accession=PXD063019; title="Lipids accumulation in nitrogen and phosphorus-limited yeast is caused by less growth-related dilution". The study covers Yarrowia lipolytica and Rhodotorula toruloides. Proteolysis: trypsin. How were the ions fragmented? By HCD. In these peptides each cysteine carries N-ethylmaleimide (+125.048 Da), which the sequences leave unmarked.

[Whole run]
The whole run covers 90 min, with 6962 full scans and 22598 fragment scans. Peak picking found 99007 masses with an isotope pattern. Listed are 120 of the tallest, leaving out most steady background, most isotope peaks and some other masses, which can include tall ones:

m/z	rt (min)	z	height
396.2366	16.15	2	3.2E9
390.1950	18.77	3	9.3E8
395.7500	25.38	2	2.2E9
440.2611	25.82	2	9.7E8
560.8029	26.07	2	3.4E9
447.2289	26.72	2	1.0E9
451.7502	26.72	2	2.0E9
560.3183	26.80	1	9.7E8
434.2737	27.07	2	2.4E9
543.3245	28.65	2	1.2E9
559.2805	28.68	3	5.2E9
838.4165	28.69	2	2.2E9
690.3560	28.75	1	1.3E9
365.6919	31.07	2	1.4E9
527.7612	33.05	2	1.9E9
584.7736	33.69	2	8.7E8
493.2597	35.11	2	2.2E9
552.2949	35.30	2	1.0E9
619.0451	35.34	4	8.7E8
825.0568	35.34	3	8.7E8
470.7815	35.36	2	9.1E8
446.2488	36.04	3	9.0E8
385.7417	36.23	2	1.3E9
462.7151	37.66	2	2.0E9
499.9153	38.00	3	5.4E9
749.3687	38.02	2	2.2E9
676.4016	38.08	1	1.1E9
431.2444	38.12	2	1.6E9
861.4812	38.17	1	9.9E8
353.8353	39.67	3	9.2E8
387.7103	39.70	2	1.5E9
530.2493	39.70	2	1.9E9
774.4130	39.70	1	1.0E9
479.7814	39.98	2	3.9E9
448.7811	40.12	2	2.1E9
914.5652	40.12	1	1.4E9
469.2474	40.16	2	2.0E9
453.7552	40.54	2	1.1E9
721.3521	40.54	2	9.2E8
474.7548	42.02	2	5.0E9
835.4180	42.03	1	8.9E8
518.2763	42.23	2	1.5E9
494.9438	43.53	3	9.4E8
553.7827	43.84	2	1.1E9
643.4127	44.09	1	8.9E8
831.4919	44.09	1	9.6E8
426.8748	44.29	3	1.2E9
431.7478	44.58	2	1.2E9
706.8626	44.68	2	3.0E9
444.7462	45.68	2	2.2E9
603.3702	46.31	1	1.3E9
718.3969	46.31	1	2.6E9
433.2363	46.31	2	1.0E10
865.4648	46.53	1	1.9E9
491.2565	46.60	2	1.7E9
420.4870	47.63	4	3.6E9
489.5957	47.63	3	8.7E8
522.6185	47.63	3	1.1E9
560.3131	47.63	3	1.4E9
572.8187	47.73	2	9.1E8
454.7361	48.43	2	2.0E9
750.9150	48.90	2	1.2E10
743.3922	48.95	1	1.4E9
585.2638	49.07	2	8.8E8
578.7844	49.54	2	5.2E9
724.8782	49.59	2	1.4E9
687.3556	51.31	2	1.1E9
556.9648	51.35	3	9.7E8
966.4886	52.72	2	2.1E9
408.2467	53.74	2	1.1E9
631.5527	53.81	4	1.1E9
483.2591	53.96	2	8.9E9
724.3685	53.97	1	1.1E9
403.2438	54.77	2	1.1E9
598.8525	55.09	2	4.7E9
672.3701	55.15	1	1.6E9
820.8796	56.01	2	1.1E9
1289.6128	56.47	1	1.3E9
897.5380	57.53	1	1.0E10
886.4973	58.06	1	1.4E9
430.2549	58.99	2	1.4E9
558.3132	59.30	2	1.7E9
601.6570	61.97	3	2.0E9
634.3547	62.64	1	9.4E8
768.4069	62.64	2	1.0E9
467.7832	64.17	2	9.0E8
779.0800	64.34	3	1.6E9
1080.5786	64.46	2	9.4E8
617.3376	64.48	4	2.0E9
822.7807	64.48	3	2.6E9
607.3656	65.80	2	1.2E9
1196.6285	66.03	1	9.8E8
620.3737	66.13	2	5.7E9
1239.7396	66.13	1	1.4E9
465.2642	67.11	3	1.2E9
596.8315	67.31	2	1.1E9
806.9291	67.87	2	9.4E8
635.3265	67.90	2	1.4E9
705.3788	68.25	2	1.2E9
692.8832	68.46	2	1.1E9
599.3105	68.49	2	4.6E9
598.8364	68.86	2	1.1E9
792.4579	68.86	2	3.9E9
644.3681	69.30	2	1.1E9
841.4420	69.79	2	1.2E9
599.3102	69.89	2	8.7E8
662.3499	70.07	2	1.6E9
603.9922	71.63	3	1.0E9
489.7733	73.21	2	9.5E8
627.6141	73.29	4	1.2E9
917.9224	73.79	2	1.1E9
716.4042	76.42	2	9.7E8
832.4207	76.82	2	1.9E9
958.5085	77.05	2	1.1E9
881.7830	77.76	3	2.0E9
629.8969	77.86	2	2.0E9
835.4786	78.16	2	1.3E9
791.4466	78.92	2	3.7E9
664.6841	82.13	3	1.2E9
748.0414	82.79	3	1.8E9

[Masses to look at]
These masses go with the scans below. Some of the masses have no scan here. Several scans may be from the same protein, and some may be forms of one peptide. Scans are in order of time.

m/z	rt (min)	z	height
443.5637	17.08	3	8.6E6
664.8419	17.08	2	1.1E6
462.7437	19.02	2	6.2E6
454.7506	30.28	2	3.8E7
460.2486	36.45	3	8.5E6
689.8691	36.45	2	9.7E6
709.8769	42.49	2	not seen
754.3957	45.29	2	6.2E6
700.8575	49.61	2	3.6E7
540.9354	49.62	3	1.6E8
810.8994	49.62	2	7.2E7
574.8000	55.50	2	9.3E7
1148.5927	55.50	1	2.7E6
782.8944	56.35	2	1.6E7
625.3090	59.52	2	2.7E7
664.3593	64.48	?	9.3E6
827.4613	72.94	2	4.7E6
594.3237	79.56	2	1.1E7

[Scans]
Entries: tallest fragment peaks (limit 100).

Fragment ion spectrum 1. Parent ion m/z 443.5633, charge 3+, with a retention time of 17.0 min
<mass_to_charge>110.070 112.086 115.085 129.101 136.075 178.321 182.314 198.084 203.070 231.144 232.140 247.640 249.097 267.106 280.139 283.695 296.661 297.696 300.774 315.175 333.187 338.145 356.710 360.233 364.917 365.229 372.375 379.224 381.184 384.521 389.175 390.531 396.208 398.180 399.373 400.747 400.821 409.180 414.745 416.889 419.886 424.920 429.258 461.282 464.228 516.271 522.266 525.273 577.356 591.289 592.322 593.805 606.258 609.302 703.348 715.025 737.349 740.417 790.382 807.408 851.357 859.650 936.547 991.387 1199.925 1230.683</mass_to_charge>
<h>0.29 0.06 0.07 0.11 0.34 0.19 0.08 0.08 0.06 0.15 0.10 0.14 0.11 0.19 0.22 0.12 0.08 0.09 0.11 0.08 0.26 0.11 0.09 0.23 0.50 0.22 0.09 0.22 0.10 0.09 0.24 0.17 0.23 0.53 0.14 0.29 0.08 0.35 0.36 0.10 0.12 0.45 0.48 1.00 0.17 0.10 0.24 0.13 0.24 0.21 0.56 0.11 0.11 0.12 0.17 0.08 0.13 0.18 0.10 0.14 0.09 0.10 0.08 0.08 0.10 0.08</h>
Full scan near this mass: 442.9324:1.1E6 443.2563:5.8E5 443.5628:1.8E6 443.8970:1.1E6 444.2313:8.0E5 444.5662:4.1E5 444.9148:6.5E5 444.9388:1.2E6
Annotation: 110.07 immonium H, 112.09 immonium R-NH3, 115.09 a_2, 129.10 y_1-H2O, 231.14 y_4++, 280.14 b_3, 296.66 y_5++, 315.18 internal TGR, 338.15 internal AHE, 360.23 y_3, 381.18 a_4, 409.18 b_4, 461.28 y_4, 516.27 y_9-H2O++, 522.27 b_5, 525.27 y_9++, 591.29 b_6-H2O, 592.32 y_5, 593.81 y_10++, 609.30 b_6, 703.35 y_6-NH3, 737.35 b_7, 790.38 y_7-NH3, 807.41 y_7, 851.36 b_8-NH3
First choice: AAHEISQMTGRK (0.99)

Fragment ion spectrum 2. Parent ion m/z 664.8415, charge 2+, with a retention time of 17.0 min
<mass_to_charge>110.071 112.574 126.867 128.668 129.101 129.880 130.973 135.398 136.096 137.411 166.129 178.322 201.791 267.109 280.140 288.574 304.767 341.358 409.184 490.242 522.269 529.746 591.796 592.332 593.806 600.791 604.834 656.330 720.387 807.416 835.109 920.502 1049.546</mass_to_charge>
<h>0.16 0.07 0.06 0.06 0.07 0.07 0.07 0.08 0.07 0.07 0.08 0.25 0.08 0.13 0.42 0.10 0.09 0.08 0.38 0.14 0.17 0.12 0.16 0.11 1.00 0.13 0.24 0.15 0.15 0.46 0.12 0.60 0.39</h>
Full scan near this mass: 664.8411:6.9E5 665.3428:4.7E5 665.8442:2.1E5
Same neutral mass as scan 1, at another charge and at about the same time. Shared peaks include scan 1's b_3, b_4, b_5, y_5, y_7 and y_10++.
Annotation: 110.07 immonium H, 129.10 y_1-H2O, 267.11 internal HE, 280.14 b_3, 409.18 b_4, 522.27 b_5, 591.80 b_11++, 592.33 y_5, 593.81 y_10++, 656.33 precursor-NH3++, 720.39 y_6, 807.42 y_7, 920.50 y_8, 1049.55 y_9
First choice: AAHEISQMTGRK (0.99)

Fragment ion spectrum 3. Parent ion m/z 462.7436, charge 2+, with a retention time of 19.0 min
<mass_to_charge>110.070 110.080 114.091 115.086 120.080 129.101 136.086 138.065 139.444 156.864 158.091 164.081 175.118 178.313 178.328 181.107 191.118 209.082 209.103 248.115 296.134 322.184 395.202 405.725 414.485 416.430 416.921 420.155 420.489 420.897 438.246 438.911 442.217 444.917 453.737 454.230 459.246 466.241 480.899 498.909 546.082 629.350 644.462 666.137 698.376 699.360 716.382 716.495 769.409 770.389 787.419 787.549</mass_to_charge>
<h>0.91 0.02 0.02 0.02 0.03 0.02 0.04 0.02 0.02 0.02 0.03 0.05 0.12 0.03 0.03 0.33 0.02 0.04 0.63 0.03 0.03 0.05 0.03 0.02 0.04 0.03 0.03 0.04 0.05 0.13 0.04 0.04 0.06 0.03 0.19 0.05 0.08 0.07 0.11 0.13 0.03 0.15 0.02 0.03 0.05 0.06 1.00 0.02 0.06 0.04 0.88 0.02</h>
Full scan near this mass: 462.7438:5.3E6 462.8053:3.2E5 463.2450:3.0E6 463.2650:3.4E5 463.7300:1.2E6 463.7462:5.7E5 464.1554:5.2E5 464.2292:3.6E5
Annotation: 110.07 immonium H, 120.08 immonium F, 158.09 y_1-NH3, 175.12 y_1, 181.11 a_2, 209.10 b_2, 296.13 b_3, 322.18 y_2, 395.20 internal SGIH, 438.25 a_5, 442.22 y_3-NH3, 453.74 precursor-H2O++, 454.23 precursor-NH3++, 459.25 y_3, 466.24 b_5, 629.35 y_5, 698.38 y_6-H2O, 699.36 y_6-NH3, 716.38 y_6, 769.41 y_7-H2O, 770.39 y_7-NH3, 787.42 y_7
First choice: HASGIHFR (0.99)

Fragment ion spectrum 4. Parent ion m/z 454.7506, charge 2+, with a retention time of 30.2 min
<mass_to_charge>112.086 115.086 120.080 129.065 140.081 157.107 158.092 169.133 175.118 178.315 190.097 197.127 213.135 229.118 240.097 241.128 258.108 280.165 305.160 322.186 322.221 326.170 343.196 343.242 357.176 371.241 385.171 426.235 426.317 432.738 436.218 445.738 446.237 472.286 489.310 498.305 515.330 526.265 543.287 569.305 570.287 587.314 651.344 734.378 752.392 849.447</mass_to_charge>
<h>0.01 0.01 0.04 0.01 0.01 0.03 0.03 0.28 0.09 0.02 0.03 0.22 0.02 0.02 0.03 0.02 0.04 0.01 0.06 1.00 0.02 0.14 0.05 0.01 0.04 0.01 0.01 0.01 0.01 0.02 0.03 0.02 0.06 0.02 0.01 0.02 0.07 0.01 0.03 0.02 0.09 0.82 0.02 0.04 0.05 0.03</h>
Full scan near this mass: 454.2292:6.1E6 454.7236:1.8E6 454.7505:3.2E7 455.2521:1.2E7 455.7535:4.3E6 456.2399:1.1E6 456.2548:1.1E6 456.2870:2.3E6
Annotation: 112.09 immonium R-NH3, 120.08 immonium F, 157.11 y_1-H2O, 158.09 y_1-NH3, 175.12 y_1, 241.13 b_2-NH3, 305.16 y_2-NH3, 322.19 y_2, 343.24 a_3, 371.24 b_3, 446.24 precursor-NH3++, 472.29 b_4, 569.31 b_5-H2O, 570.29 b_5-NH3, 587.31 b_5, 651.34 y_5, 734.38 b_6, 752.39 y_6
First choice: RTLTDFR (0.99)

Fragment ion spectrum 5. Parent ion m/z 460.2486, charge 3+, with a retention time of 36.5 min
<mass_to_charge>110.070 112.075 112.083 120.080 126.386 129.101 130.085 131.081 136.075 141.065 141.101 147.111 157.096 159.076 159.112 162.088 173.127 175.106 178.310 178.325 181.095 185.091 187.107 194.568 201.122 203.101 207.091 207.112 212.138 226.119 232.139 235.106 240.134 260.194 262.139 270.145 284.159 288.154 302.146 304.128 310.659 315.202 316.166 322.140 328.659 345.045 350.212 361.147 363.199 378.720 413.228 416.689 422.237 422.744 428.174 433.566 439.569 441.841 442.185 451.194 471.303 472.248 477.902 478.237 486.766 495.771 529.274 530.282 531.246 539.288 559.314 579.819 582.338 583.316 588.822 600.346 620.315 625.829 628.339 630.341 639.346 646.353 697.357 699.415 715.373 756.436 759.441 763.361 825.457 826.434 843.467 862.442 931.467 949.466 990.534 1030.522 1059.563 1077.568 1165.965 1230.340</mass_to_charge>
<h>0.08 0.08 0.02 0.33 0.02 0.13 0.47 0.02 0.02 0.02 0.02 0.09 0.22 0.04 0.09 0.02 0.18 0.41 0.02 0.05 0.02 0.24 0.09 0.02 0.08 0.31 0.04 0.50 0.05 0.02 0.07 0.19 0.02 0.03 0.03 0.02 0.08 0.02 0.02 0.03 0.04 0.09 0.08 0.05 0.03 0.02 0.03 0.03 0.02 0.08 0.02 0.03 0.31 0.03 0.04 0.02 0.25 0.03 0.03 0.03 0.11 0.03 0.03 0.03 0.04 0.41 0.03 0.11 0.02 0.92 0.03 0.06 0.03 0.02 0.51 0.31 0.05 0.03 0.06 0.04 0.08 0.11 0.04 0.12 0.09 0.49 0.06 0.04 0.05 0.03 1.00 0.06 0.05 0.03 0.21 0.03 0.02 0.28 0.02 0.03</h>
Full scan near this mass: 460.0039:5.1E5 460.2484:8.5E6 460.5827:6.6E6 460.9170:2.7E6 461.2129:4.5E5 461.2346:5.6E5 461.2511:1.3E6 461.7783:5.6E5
Annotation: 120.08 immonium F, 129.10 y_1-H2O, 130.09 y_1-NH3, 147.11 y_1, 157.10 internal GV, 159.11 internal VS-CO, 175.11 a_2, 185.09 b_2-H2O, 187.11 internal VS, 201.12 y_2-NH3, 203.10 b_2, 207.11 internal SF-CO, 235.11 internal SF, 270.15 internal TVS-H2O, 284.16 b_3-H2O, 288.15 internal TVS, 304.13 internal SFS-H2O, 315.20 y_3, 322.14 internal SFS, 350.21 y_6++, 378.72 y_7++, 413.23 y_8-H2O++, 422.24 y_8++, 471.30 y_4, 486.77 y_9-H2O++, 495.77 y_9++, 530.28 y_10-H2O++, 539.29 y_10++, 579.82 y_11-H2O++, 582.34 y_5-H2O, 583.32 y_5-NH3, 588.82 y_11++, 600.35 y_5, 630.34 y_12-H2O++, 639.35 y_12++, 699.42 y_6, 756.44 y_7, 825.46 y_8-H2O, 826.43 y_8-NH3, 843.47 y_8, 990.53 y_9, 1059.56 y_10-H2O, 1077.57 y_10
First choice: TTVSFSGVERPAK (0.99)

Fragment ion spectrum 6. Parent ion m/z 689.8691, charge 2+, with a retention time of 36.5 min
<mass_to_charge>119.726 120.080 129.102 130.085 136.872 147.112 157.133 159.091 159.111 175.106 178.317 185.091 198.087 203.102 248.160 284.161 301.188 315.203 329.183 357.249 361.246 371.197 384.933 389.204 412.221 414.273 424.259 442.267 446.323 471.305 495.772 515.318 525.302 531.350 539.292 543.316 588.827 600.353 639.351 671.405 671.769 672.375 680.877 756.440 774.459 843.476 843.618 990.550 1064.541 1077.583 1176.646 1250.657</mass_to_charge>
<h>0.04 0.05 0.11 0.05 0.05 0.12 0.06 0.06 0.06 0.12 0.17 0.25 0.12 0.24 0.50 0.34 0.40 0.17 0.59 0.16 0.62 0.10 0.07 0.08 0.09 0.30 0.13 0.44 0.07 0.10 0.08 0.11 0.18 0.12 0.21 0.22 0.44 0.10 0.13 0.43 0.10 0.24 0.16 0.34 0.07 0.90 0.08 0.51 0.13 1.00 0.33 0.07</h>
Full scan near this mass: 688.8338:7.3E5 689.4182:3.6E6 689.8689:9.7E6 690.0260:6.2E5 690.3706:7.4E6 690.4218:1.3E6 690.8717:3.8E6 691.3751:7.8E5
Same neutral mass as scan 5, at another charge and at about the same time. The peaks in common include scan 5's y_7, y_8, y_9, y_9++, y_10, y_10++, y_11++ and y_12++.
Annotation: 120.08 immonium F, 129.10 y_1-H2O, 130.09 y_1-NH3, 147.11 y_1, 175.11 a_2, 185.09 b_2-H2O, 203.10 b_2, 284.16 b_3-H2O, 315.20 y_3, 371.20 b_4-H2O, 389.20 b_4, 471.31 y_4, 495.77 y_9++, 539.29 y_10++, 588.83 y_11++, 600.35 y_5, 639.35 y_12++, 680.88 precursor-H2O++, 756.44 y_7, 843.48 y_8, 990.55 y_9, 1064.54 b_10, 1077.58 y_10, 1176.65 y_11
First choice: TTVSFSGVERPAK (0.99)

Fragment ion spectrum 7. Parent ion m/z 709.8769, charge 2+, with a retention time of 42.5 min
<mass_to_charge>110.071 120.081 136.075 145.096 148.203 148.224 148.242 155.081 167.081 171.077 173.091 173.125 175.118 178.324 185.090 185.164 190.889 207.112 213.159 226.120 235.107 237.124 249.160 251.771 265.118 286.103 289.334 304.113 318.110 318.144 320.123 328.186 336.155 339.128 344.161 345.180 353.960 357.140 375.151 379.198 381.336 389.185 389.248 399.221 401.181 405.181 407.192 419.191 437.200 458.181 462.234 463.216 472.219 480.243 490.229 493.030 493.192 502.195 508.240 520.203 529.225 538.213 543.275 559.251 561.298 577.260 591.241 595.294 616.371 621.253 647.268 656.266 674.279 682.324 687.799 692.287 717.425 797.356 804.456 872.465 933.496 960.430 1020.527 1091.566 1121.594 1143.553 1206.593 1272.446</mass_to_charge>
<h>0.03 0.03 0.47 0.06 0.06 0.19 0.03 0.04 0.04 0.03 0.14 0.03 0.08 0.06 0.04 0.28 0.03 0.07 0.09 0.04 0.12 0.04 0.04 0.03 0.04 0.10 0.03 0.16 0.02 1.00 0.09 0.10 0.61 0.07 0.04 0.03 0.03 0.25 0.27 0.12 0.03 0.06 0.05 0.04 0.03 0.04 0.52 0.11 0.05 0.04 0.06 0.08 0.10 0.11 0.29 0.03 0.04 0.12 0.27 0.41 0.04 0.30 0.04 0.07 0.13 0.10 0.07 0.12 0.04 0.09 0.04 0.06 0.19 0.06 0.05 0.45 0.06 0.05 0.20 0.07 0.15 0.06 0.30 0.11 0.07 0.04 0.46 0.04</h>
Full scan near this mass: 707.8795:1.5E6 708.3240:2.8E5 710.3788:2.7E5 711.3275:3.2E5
Annotation: 175.12 y_1, 185.16 a_2, 213.16 b_2, 328.19 b_3, 389.25 y_3, 399.22 b_4, 616.37 y_5, 717.43 y_6, 804.46 y_7, 933.50 y_8, 1020.53 y_9, 1091.57 y_10, 1206.59 y_11
First choice: IVDASESTQVTLR (0.99)

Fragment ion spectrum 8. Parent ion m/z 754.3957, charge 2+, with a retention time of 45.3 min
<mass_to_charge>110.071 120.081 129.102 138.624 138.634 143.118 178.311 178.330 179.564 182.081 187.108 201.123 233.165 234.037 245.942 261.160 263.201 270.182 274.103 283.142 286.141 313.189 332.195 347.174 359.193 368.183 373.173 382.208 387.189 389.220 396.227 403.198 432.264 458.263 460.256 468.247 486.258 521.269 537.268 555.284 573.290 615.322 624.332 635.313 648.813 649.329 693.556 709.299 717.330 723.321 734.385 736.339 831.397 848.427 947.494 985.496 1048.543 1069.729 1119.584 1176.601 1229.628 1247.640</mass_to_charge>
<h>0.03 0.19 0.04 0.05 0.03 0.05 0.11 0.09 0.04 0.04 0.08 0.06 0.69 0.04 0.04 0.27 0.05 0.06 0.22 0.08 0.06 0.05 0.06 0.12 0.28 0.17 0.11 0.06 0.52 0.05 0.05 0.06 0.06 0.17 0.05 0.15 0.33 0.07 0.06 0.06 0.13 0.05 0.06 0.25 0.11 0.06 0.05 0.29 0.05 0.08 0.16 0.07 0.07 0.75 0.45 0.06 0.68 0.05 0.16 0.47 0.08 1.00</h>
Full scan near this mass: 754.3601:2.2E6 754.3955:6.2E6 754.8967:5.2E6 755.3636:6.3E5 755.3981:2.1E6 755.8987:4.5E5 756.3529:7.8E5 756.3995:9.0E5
Annotation: 120.08 immonium F, 201.12 internal TV, 233.17 a_2, 261.16 b_2, 313.19 internal VNV, 332.20 b_3, 389.22 b_4, 432.26 a_5, 460.26 b_5, 521.27 y_5, 615.32 y_13-H2O++, 635.31 y_6, 734.39 y_7, 831.40 y_8-NH3, 848.43 y_8, 947.49 y_9, 1048.54 y_10, 1119.58 y_11, 1176.60 y_12, 1229.63 b_13-NH3, 1247.64 y_13
First choice: FIAGATVNVNSTASR (0.99)

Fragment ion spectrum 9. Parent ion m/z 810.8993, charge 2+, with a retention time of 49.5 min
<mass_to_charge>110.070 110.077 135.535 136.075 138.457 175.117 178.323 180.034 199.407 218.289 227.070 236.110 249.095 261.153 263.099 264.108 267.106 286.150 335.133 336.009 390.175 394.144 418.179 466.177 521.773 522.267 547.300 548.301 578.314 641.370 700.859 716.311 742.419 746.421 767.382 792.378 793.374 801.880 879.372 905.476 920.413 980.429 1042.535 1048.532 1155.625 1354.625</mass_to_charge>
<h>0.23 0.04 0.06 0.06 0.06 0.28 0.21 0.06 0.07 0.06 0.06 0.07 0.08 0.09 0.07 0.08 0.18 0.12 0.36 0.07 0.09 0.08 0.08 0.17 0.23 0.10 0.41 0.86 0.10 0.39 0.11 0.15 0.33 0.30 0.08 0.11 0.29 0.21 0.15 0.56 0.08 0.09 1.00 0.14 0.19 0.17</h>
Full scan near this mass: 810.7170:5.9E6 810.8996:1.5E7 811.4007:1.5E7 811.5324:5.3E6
Annotation: 110.07 immonium H, 136.08 immonium Y, 175.12 y_1, 286.15 y_2-NH3, 335.13 b_3, 466.18 b_4, 521.77 y_8++, 578.31 y_9++, 641.37 y_5, 700.86 y_11++, 716.31 b_6, 742.42 y_6, 801.88 precursor-H2O++, 879.37 b_7, 905.48 y_7, 980.43 b_8, 1042.54 y_8, 1155.63 y_9
First choice: GYNMIHYTPLQQR (0.99)

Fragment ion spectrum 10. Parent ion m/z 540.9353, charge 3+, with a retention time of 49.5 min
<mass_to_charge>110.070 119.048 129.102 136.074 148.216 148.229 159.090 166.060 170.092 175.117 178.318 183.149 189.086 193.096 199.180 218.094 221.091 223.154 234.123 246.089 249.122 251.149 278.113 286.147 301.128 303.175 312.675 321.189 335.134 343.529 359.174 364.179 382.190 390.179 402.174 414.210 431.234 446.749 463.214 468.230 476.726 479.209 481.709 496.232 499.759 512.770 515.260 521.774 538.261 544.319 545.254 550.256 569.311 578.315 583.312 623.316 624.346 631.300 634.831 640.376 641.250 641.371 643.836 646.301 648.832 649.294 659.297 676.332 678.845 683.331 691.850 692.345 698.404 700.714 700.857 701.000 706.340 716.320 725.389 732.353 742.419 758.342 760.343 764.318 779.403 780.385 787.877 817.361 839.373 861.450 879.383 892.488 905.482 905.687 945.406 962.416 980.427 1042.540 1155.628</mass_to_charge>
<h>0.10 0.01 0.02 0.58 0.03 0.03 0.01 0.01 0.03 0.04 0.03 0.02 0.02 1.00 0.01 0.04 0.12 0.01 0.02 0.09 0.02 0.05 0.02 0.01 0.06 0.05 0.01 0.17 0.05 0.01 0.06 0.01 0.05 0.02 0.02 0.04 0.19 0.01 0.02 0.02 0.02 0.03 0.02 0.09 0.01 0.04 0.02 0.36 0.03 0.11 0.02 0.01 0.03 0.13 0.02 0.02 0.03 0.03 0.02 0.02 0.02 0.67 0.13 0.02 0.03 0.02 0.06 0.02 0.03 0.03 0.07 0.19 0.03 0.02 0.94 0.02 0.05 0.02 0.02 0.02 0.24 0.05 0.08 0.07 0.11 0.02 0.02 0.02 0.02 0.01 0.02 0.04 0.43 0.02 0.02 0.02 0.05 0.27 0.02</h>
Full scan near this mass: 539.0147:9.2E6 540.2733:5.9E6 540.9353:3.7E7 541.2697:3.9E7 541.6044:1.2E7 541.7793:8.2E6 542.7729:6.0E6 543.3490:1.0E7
The same neutral mass as scan 9, in a different charge state and at about the same time. Recurring here: that scan's y_5, y_6, y_7, y_8, y_8++, y_9, y_9++ and y_11++.
Annotation: 110.07 immonium H, 136.07 immonium Y, 175.12 y_1, 193.10 a_2, 218.09 internal NM-CO, 221.09 b_2, 223.15 internal IH-CO, 246.09 internal NM, 251.15 internal IH, 278.11 internal YN, 286.15 y_2-NH3, 301.13 internal HY, 303.18 y_2, 312.68 y_5-NH3++, 321.19 y_5++, 335.13 b_3, 359.17 internal NMI, 382.19 internal MIH, 402.17 internal HYT, 414.21 y_3-NH3, 431.23 y_3, 481.71 b_8-H2O++, 496.23 internal NMIH, 512.77 y_8-H2O++, 515.26 internal IHYT, 521.77 y_8++, 544.32 y_4, 545.25 internal MIHY, 569.31 y_9-H2O++, 578.32 y_9++, 624.35 y_5-NH3, 634.83 y_10-H2O++, 641.37 y_5, 643.84 y_10++, 691.85 y_11-H2O++, 692.35 y_11-NH3++, 700.86 y_11++, 716.32 b_6, 725.39 y_6-NH3, 742.42 y_6, 879.38 b_7, 905.48 y_7, 962.42 b_8-H2O, 980.43 b_8, 1042.54 y_8, 1155.63 y_9
First choice: GYNMIHYTPLQQR (0.99)
Probable co-eluting peptide: HESLAYGVDWSDGGK (3+), giving 463.21 y_5, 538.26 b_5, 649.29 y_6, 758.34 b_7, 764.32 y_7

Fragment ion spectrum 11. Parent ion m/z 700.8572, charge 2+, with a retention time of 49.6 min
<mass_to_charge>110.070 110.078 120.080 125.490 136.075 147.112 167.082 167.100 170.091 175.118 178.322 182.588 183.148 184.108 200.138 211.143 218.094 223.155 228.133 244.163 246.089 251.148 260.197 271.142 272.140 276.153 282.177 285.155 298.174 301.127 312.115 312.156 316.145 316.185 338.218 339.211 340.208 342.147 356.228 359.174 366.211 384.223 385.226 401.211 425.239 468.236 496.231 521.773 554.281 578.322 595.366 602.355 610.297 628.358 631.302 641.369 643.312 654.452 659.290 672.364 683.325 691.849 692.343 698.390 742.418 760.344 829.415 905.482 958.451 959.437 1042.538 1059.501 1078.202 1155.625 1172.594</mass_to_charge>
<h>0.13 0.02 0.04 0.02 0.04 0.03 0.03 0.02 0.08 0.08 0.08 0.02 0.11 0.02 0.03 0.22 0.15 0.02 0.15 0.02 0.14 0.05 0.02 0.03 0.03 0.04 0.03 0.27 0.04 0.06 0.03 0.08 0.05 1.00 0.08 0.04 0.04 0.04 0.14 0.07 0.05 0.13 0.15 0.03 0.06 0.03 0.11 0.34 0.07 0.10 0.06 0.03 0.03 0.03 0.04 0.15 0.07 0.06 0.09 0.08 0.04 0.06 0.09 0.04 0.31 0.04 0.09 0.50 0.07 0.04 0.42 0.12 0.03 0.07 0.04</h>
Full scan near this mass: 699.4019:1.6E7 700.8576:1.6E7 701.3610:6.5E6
Relative to scan 9, the neutral mass is about 220.08 Da lighter. The two peak together, so the shorter may have broken off the longer in the ion source. The peaks in common include scan 9's y_1, y_5, y_6, y_7, y_8, y_8++, y_9 and y_9++. Moved by the same mass: scan 9's b_4 to 246.09 (b_2 here), b_6 to 496.23 (b_4 here), b_7 to 659.29 (b_5 here), b_8 to 760.34 (b_6 here).
Annotation: 110.07 immonium H, 136.08 immonium Y, 175.12 y_1, 183.15 internal PL-CO, 211.14 internal PL, 218.09 a_2, 223.16 internal IH-CO, 246.09 b_2, 251.15 internal IH, 301.13 internal HY, 342.15 b_3-NH3, 359.17 b_3, 468.24 a_4, 496.23 b_4, 521.77 y_8++, 578.32 y_9++, 631.30 a_5, 641.37 y_5, 659.29 b_5, 691.85 precursor-H2O++, 692.34 precursor-NH3++, 742.42 y_6, 760.34 b_6, 905.48 y_7, 1042.54 y_8, 1155.63 y_9
First choice: NMIHYTPLQQR (0.99)

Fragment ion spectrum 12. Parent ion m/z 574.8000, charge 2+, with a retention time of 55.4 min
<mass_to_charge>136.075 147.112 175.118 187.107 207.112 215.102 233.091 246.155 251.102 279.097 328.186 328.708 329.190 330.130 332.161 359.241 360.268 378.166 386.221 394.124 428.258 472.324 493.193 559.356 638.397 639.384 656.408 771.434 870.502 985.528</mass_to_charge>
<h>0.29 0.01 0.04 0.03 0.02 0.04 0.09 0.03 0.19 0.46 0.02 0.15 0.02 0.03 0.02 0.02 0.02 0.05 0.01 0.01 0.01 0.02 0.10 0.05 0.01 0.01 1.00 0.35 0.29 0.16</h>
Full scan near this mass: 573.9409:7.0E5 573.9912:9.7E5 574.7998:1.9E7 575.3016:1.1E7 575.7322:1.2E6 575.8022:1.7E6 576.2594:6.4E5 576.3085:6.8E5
Annotation: 136.08 immonium Y, 175.12 y_1, 187.11 internal DV-CO, 215.10 internal DV, 246.16 y_2, 251.10 a_2, 279.10 b_2, 328.71 y_6++, 330.13 internal DVD, 359.24 y_3, 378.17 b_3, 386.22 y_7++, 472.32 y_4, 493.19 b_4, 559.36 y_5, 638.40 y_6-H2O, 639.38 y_6-NH3, 656.41 y_6, 771.43 y_7, 870.50 y_8, 985.53 y_9
First choice: YDVDPSLIAR (0.99)

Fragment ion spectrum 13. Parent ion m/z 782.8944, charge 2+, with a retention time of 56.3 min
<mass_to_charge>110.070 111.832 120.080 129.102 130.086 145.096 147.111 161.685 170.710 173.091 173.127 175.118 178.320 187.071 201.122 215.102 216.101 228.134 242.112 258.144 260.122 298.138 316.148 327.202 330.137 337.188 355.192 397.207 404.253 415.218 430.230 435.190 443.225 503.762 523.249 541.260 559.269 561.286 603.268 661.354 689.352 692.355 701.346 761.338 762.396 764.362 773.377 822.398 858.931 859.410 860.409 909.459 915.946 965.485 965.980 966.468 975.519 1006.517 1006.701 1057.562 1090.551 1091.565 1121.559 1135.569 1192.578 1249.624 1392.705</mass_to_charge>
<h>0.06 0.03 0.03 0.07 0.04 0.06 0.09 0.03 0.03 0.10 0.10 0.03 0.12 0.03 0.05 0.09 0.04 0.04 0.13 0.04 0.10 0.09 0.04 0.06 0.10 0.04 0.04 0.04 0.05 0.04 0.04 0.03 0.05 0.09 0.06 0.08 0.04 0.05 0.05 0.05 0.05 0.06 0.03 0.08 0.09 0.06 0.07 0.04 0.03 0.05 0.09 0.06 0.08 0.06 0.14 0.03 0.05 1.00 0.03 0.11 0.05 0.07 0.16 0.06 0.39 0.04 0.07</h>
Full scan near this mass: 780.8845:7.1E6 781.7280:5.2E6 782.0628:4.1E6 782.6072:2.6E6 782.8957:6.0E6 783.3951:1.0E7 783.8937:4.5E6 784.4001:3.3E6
Annotation: 120.08 immonium F, 129.10 y_1-H2O, 130.09 y_1-NH3, 145.10 a_2, 147.11 y_1, 173.09 b_2, 173.13 internal SL-CO, 187.07 internal GE, 201.12 internal SL, 242.11 b_3-H2O, 258.14 internal SLG, 260.12 b_3, 355.19 b_4-H2O, 397.21 internal LGEP, 404.25 y_4, 430.23 b_5, 503.76 y_10++, 541.26 b_6-H2O, 559.27 b_6, 661.35 y_7, 762.40 y_8, 909.46 y_9, 1006.52 y_10, 1135.57 y_11, 1192.58 y_12, 1392.71 y_14
First choice: TASLGEPFTGAESAVK (0.99)

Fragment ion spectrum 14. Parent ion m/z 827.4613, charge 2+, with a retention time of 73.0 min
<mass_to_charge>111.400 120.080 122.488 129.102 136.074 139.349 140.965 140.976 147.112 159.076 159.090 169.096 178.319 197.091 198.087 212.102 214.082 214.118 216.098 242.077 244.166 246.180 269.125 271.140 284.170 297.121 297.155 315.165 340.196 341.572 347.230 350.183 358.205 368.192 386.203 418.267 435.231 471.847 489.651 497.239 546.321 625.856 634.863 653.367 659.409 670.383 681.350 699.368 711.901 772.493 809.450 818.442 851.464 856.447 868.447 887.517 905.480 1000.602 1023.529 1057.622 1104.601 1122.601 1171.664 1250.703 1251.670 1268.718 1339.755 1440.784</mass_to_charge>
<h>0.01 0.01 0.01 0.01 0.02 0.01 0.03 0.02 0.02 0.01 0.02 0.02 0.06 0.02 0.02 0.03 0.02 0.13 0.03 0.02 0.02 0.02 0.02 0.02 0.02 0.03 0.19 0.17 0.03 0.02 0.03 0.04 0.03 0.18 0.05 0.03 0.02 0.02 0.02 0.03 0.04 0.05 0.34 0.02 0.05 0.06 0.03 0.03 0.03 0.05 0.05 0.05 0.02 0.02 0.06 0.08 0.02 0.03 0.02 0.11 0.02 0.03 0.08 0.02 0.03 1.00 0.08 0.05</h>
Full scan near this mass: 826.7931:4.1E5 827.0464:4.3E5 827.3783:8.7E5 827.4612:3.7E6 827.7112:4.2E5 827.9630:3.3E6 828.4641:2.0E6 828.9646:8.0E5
Annotation: 129.10 y_1-H2O, 147.11 y_1, 169.10 internal AP, 197.09 b_2-NH3, 198.09 internal NT-H2O, 212.10 internal PN, 214.12 b_2, 216.10 internal NT, 246.18 y_2, 269.13 internal PNG, 297.16 b_3-H2O, 315.17 b_3, 347.23 y_3, 358.21 a_4, 368.19 b_4-H2O, 386.20 b_4, 418.27 y_4, 546.32 y_5, 625.86 y_12-H2O++, 634.86 y_12++, 659.41 y_6, 670.38 y_13++, 711.90 y_14-H2O++, 772.49 y_7, 887.52 y_8, 1000.60 y_9, 1057.62 y_10, 1171.66 y_11, 1250.70 y_12-H2O, 1268.72 y_12, 1339.76 y_13
First choice: VNTAPNGLDILQATVK (0.99)

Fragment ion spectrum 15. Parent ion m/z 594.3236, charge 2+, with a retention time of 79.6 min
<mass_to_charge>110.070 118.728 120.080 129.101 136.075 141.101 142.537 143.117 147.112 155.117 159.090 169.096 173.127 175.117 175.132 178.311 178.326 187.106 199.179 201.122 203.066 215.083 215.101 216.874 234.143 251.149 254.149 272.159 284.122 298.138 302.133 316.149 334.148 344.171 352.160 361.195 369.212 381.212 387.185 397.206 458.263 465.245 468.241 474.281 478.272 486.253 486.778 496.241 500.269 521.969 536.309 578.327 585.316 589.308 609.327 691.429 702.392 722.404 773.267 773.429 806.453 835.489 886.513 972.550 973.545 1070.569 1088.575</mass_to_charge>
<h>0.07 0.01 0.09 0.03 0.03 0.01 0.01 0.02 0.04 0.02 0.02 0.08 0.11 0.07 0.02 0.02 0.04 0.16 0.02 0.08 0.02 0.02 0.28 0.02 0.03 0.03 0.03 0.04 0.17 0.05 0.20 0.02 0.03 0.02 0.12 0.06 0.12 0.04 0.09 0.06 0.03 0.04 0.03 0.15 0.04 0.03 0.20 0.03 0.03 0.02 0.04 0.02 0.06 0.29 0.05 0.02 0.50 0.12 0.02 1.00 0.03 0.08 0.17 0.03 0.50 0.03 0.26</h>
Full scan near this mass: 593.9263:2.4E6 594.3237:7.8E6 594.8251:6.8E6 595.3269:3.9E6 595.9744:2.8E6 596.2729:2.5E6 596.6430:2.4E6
Annotation: 159.09 immonium W, 173.13 internal SL-CO, 175.12 y_1, 187.11 a_2, 201.12 internal SL, 203.07 internal DS, 215.10 b_2, 254.15 internal SLA-H2O, 272.16 internal SLA, 284.12 b_3-H2O, 298.14 internal DSL-H2O, 302.13 b_3, 316.15 internal DSL, 344.17 y_2-NH3, 361.20 y_2, 387.19 internal DSLA, 397.21 b_4-H2O, 458.26 a_5, 468.24 b_5-H2O, 474.28 y_3, 478.27 y_8-H2O++, 486.25 b_5, 585.32 precursor-H2O++, 589.31 y_4, 702.39 y_5, 773.43 y_6, 886.51 y_7, 973.55 y_8, 1070.57 y_9-H2O, 1088.58 y_9
First choice: VDSLALDLWR (0.99)

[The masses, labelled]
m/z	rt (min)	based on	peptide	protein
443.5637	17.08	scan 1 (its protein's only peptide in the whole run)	AAHEISQMTGRK	Uncharacterized protein (A0A0K3C6B4) (rests on one peptide)
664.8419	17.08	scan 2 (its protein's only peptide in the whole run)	AAHEISQMTGRK	Uncharacterized protein (A0A0K3C6B4) (rests on one peptide)
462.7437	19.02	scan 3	HASGIHFR	Glycogen debranching enzyme (A0A0K3C9R9)
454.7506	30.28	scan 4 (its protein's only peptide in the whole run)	RTLTDFR	BY PROTMAP: gi|342319728|gb|EGU11675.1| Proteasome subunit alpha type [Rhodotorula glutinis ATCC 204091] (A0A0K3CCZ4) (rests on one peptide)
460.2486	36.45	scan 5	TTVSFSGVERPAK	Glycogen debranching enzyme (A0A0K3C9R9)
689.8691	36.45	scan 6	TTVSFSGVERPAK	Glycogen debranching enzyme (A0A0K3C9R9)
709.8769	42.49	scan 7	IVDASESTQVTLR	Sister chromatid cohesion protein (A0A0K3CQW4)
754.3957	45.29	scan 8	FIAGATVNVNSTASR	Glycogen debranching enzyme (A0A0K3C9R9)
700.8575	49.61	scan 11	NMIHYTPLQQR	Glycogen debranching enzyme (A0A0K3C9R9)
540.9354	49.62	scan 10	GYNMIHYTPLQQR	Glycogen debranching enzyme (A0A0K3C9R9)
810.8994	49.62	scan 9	GYNMIHYTPLQQR	Glycogen debranching enzyme (A0A0K3C9R9)
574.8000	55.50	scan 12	YDVDPSLIAR	Glycogen debranching enzyme (A0A0K3C9R9)
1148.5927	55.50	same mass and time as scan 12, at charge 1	YDVDPSLIAR	Glycogen debranching enzyme (A0A0K3C9R9)
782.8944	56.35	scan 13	TASLGEPFTGAESAVK	Sister chromatid cohesion protein (A0A0K3CQW4)
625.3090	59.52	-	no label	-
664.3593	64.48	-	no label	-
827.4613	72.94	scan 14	VNTAPNGLDILQATVK	Glycogen debranching enzyme (A0A0K3C9R9)
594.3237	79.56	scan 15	VDSLALDLWR	Sister chromatid cohesion protein (A0A0K3CQW4)

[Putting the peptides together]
- Scans 3, 5, 6, 8, 9, 10, 11, 12 and 14: 7 peptides of Glycogen debranching enzyme (FGENESH: predicted gene_2.643, A0A0K3C9R9). These scans cover residues 228-240, 702-714, 867-881, 1210-1225, 1260-1267 and 1400-1409 of its 1598 residues.
- Scans 7, 13 and 15: 3 peptides of Sister chromatid cohesion protein (FGENESH: predicted gene_14.261, A0A0K3CQW4). These scans cover residues 383-398, 1166-1175 and 1190-1202 of its 2042 residues.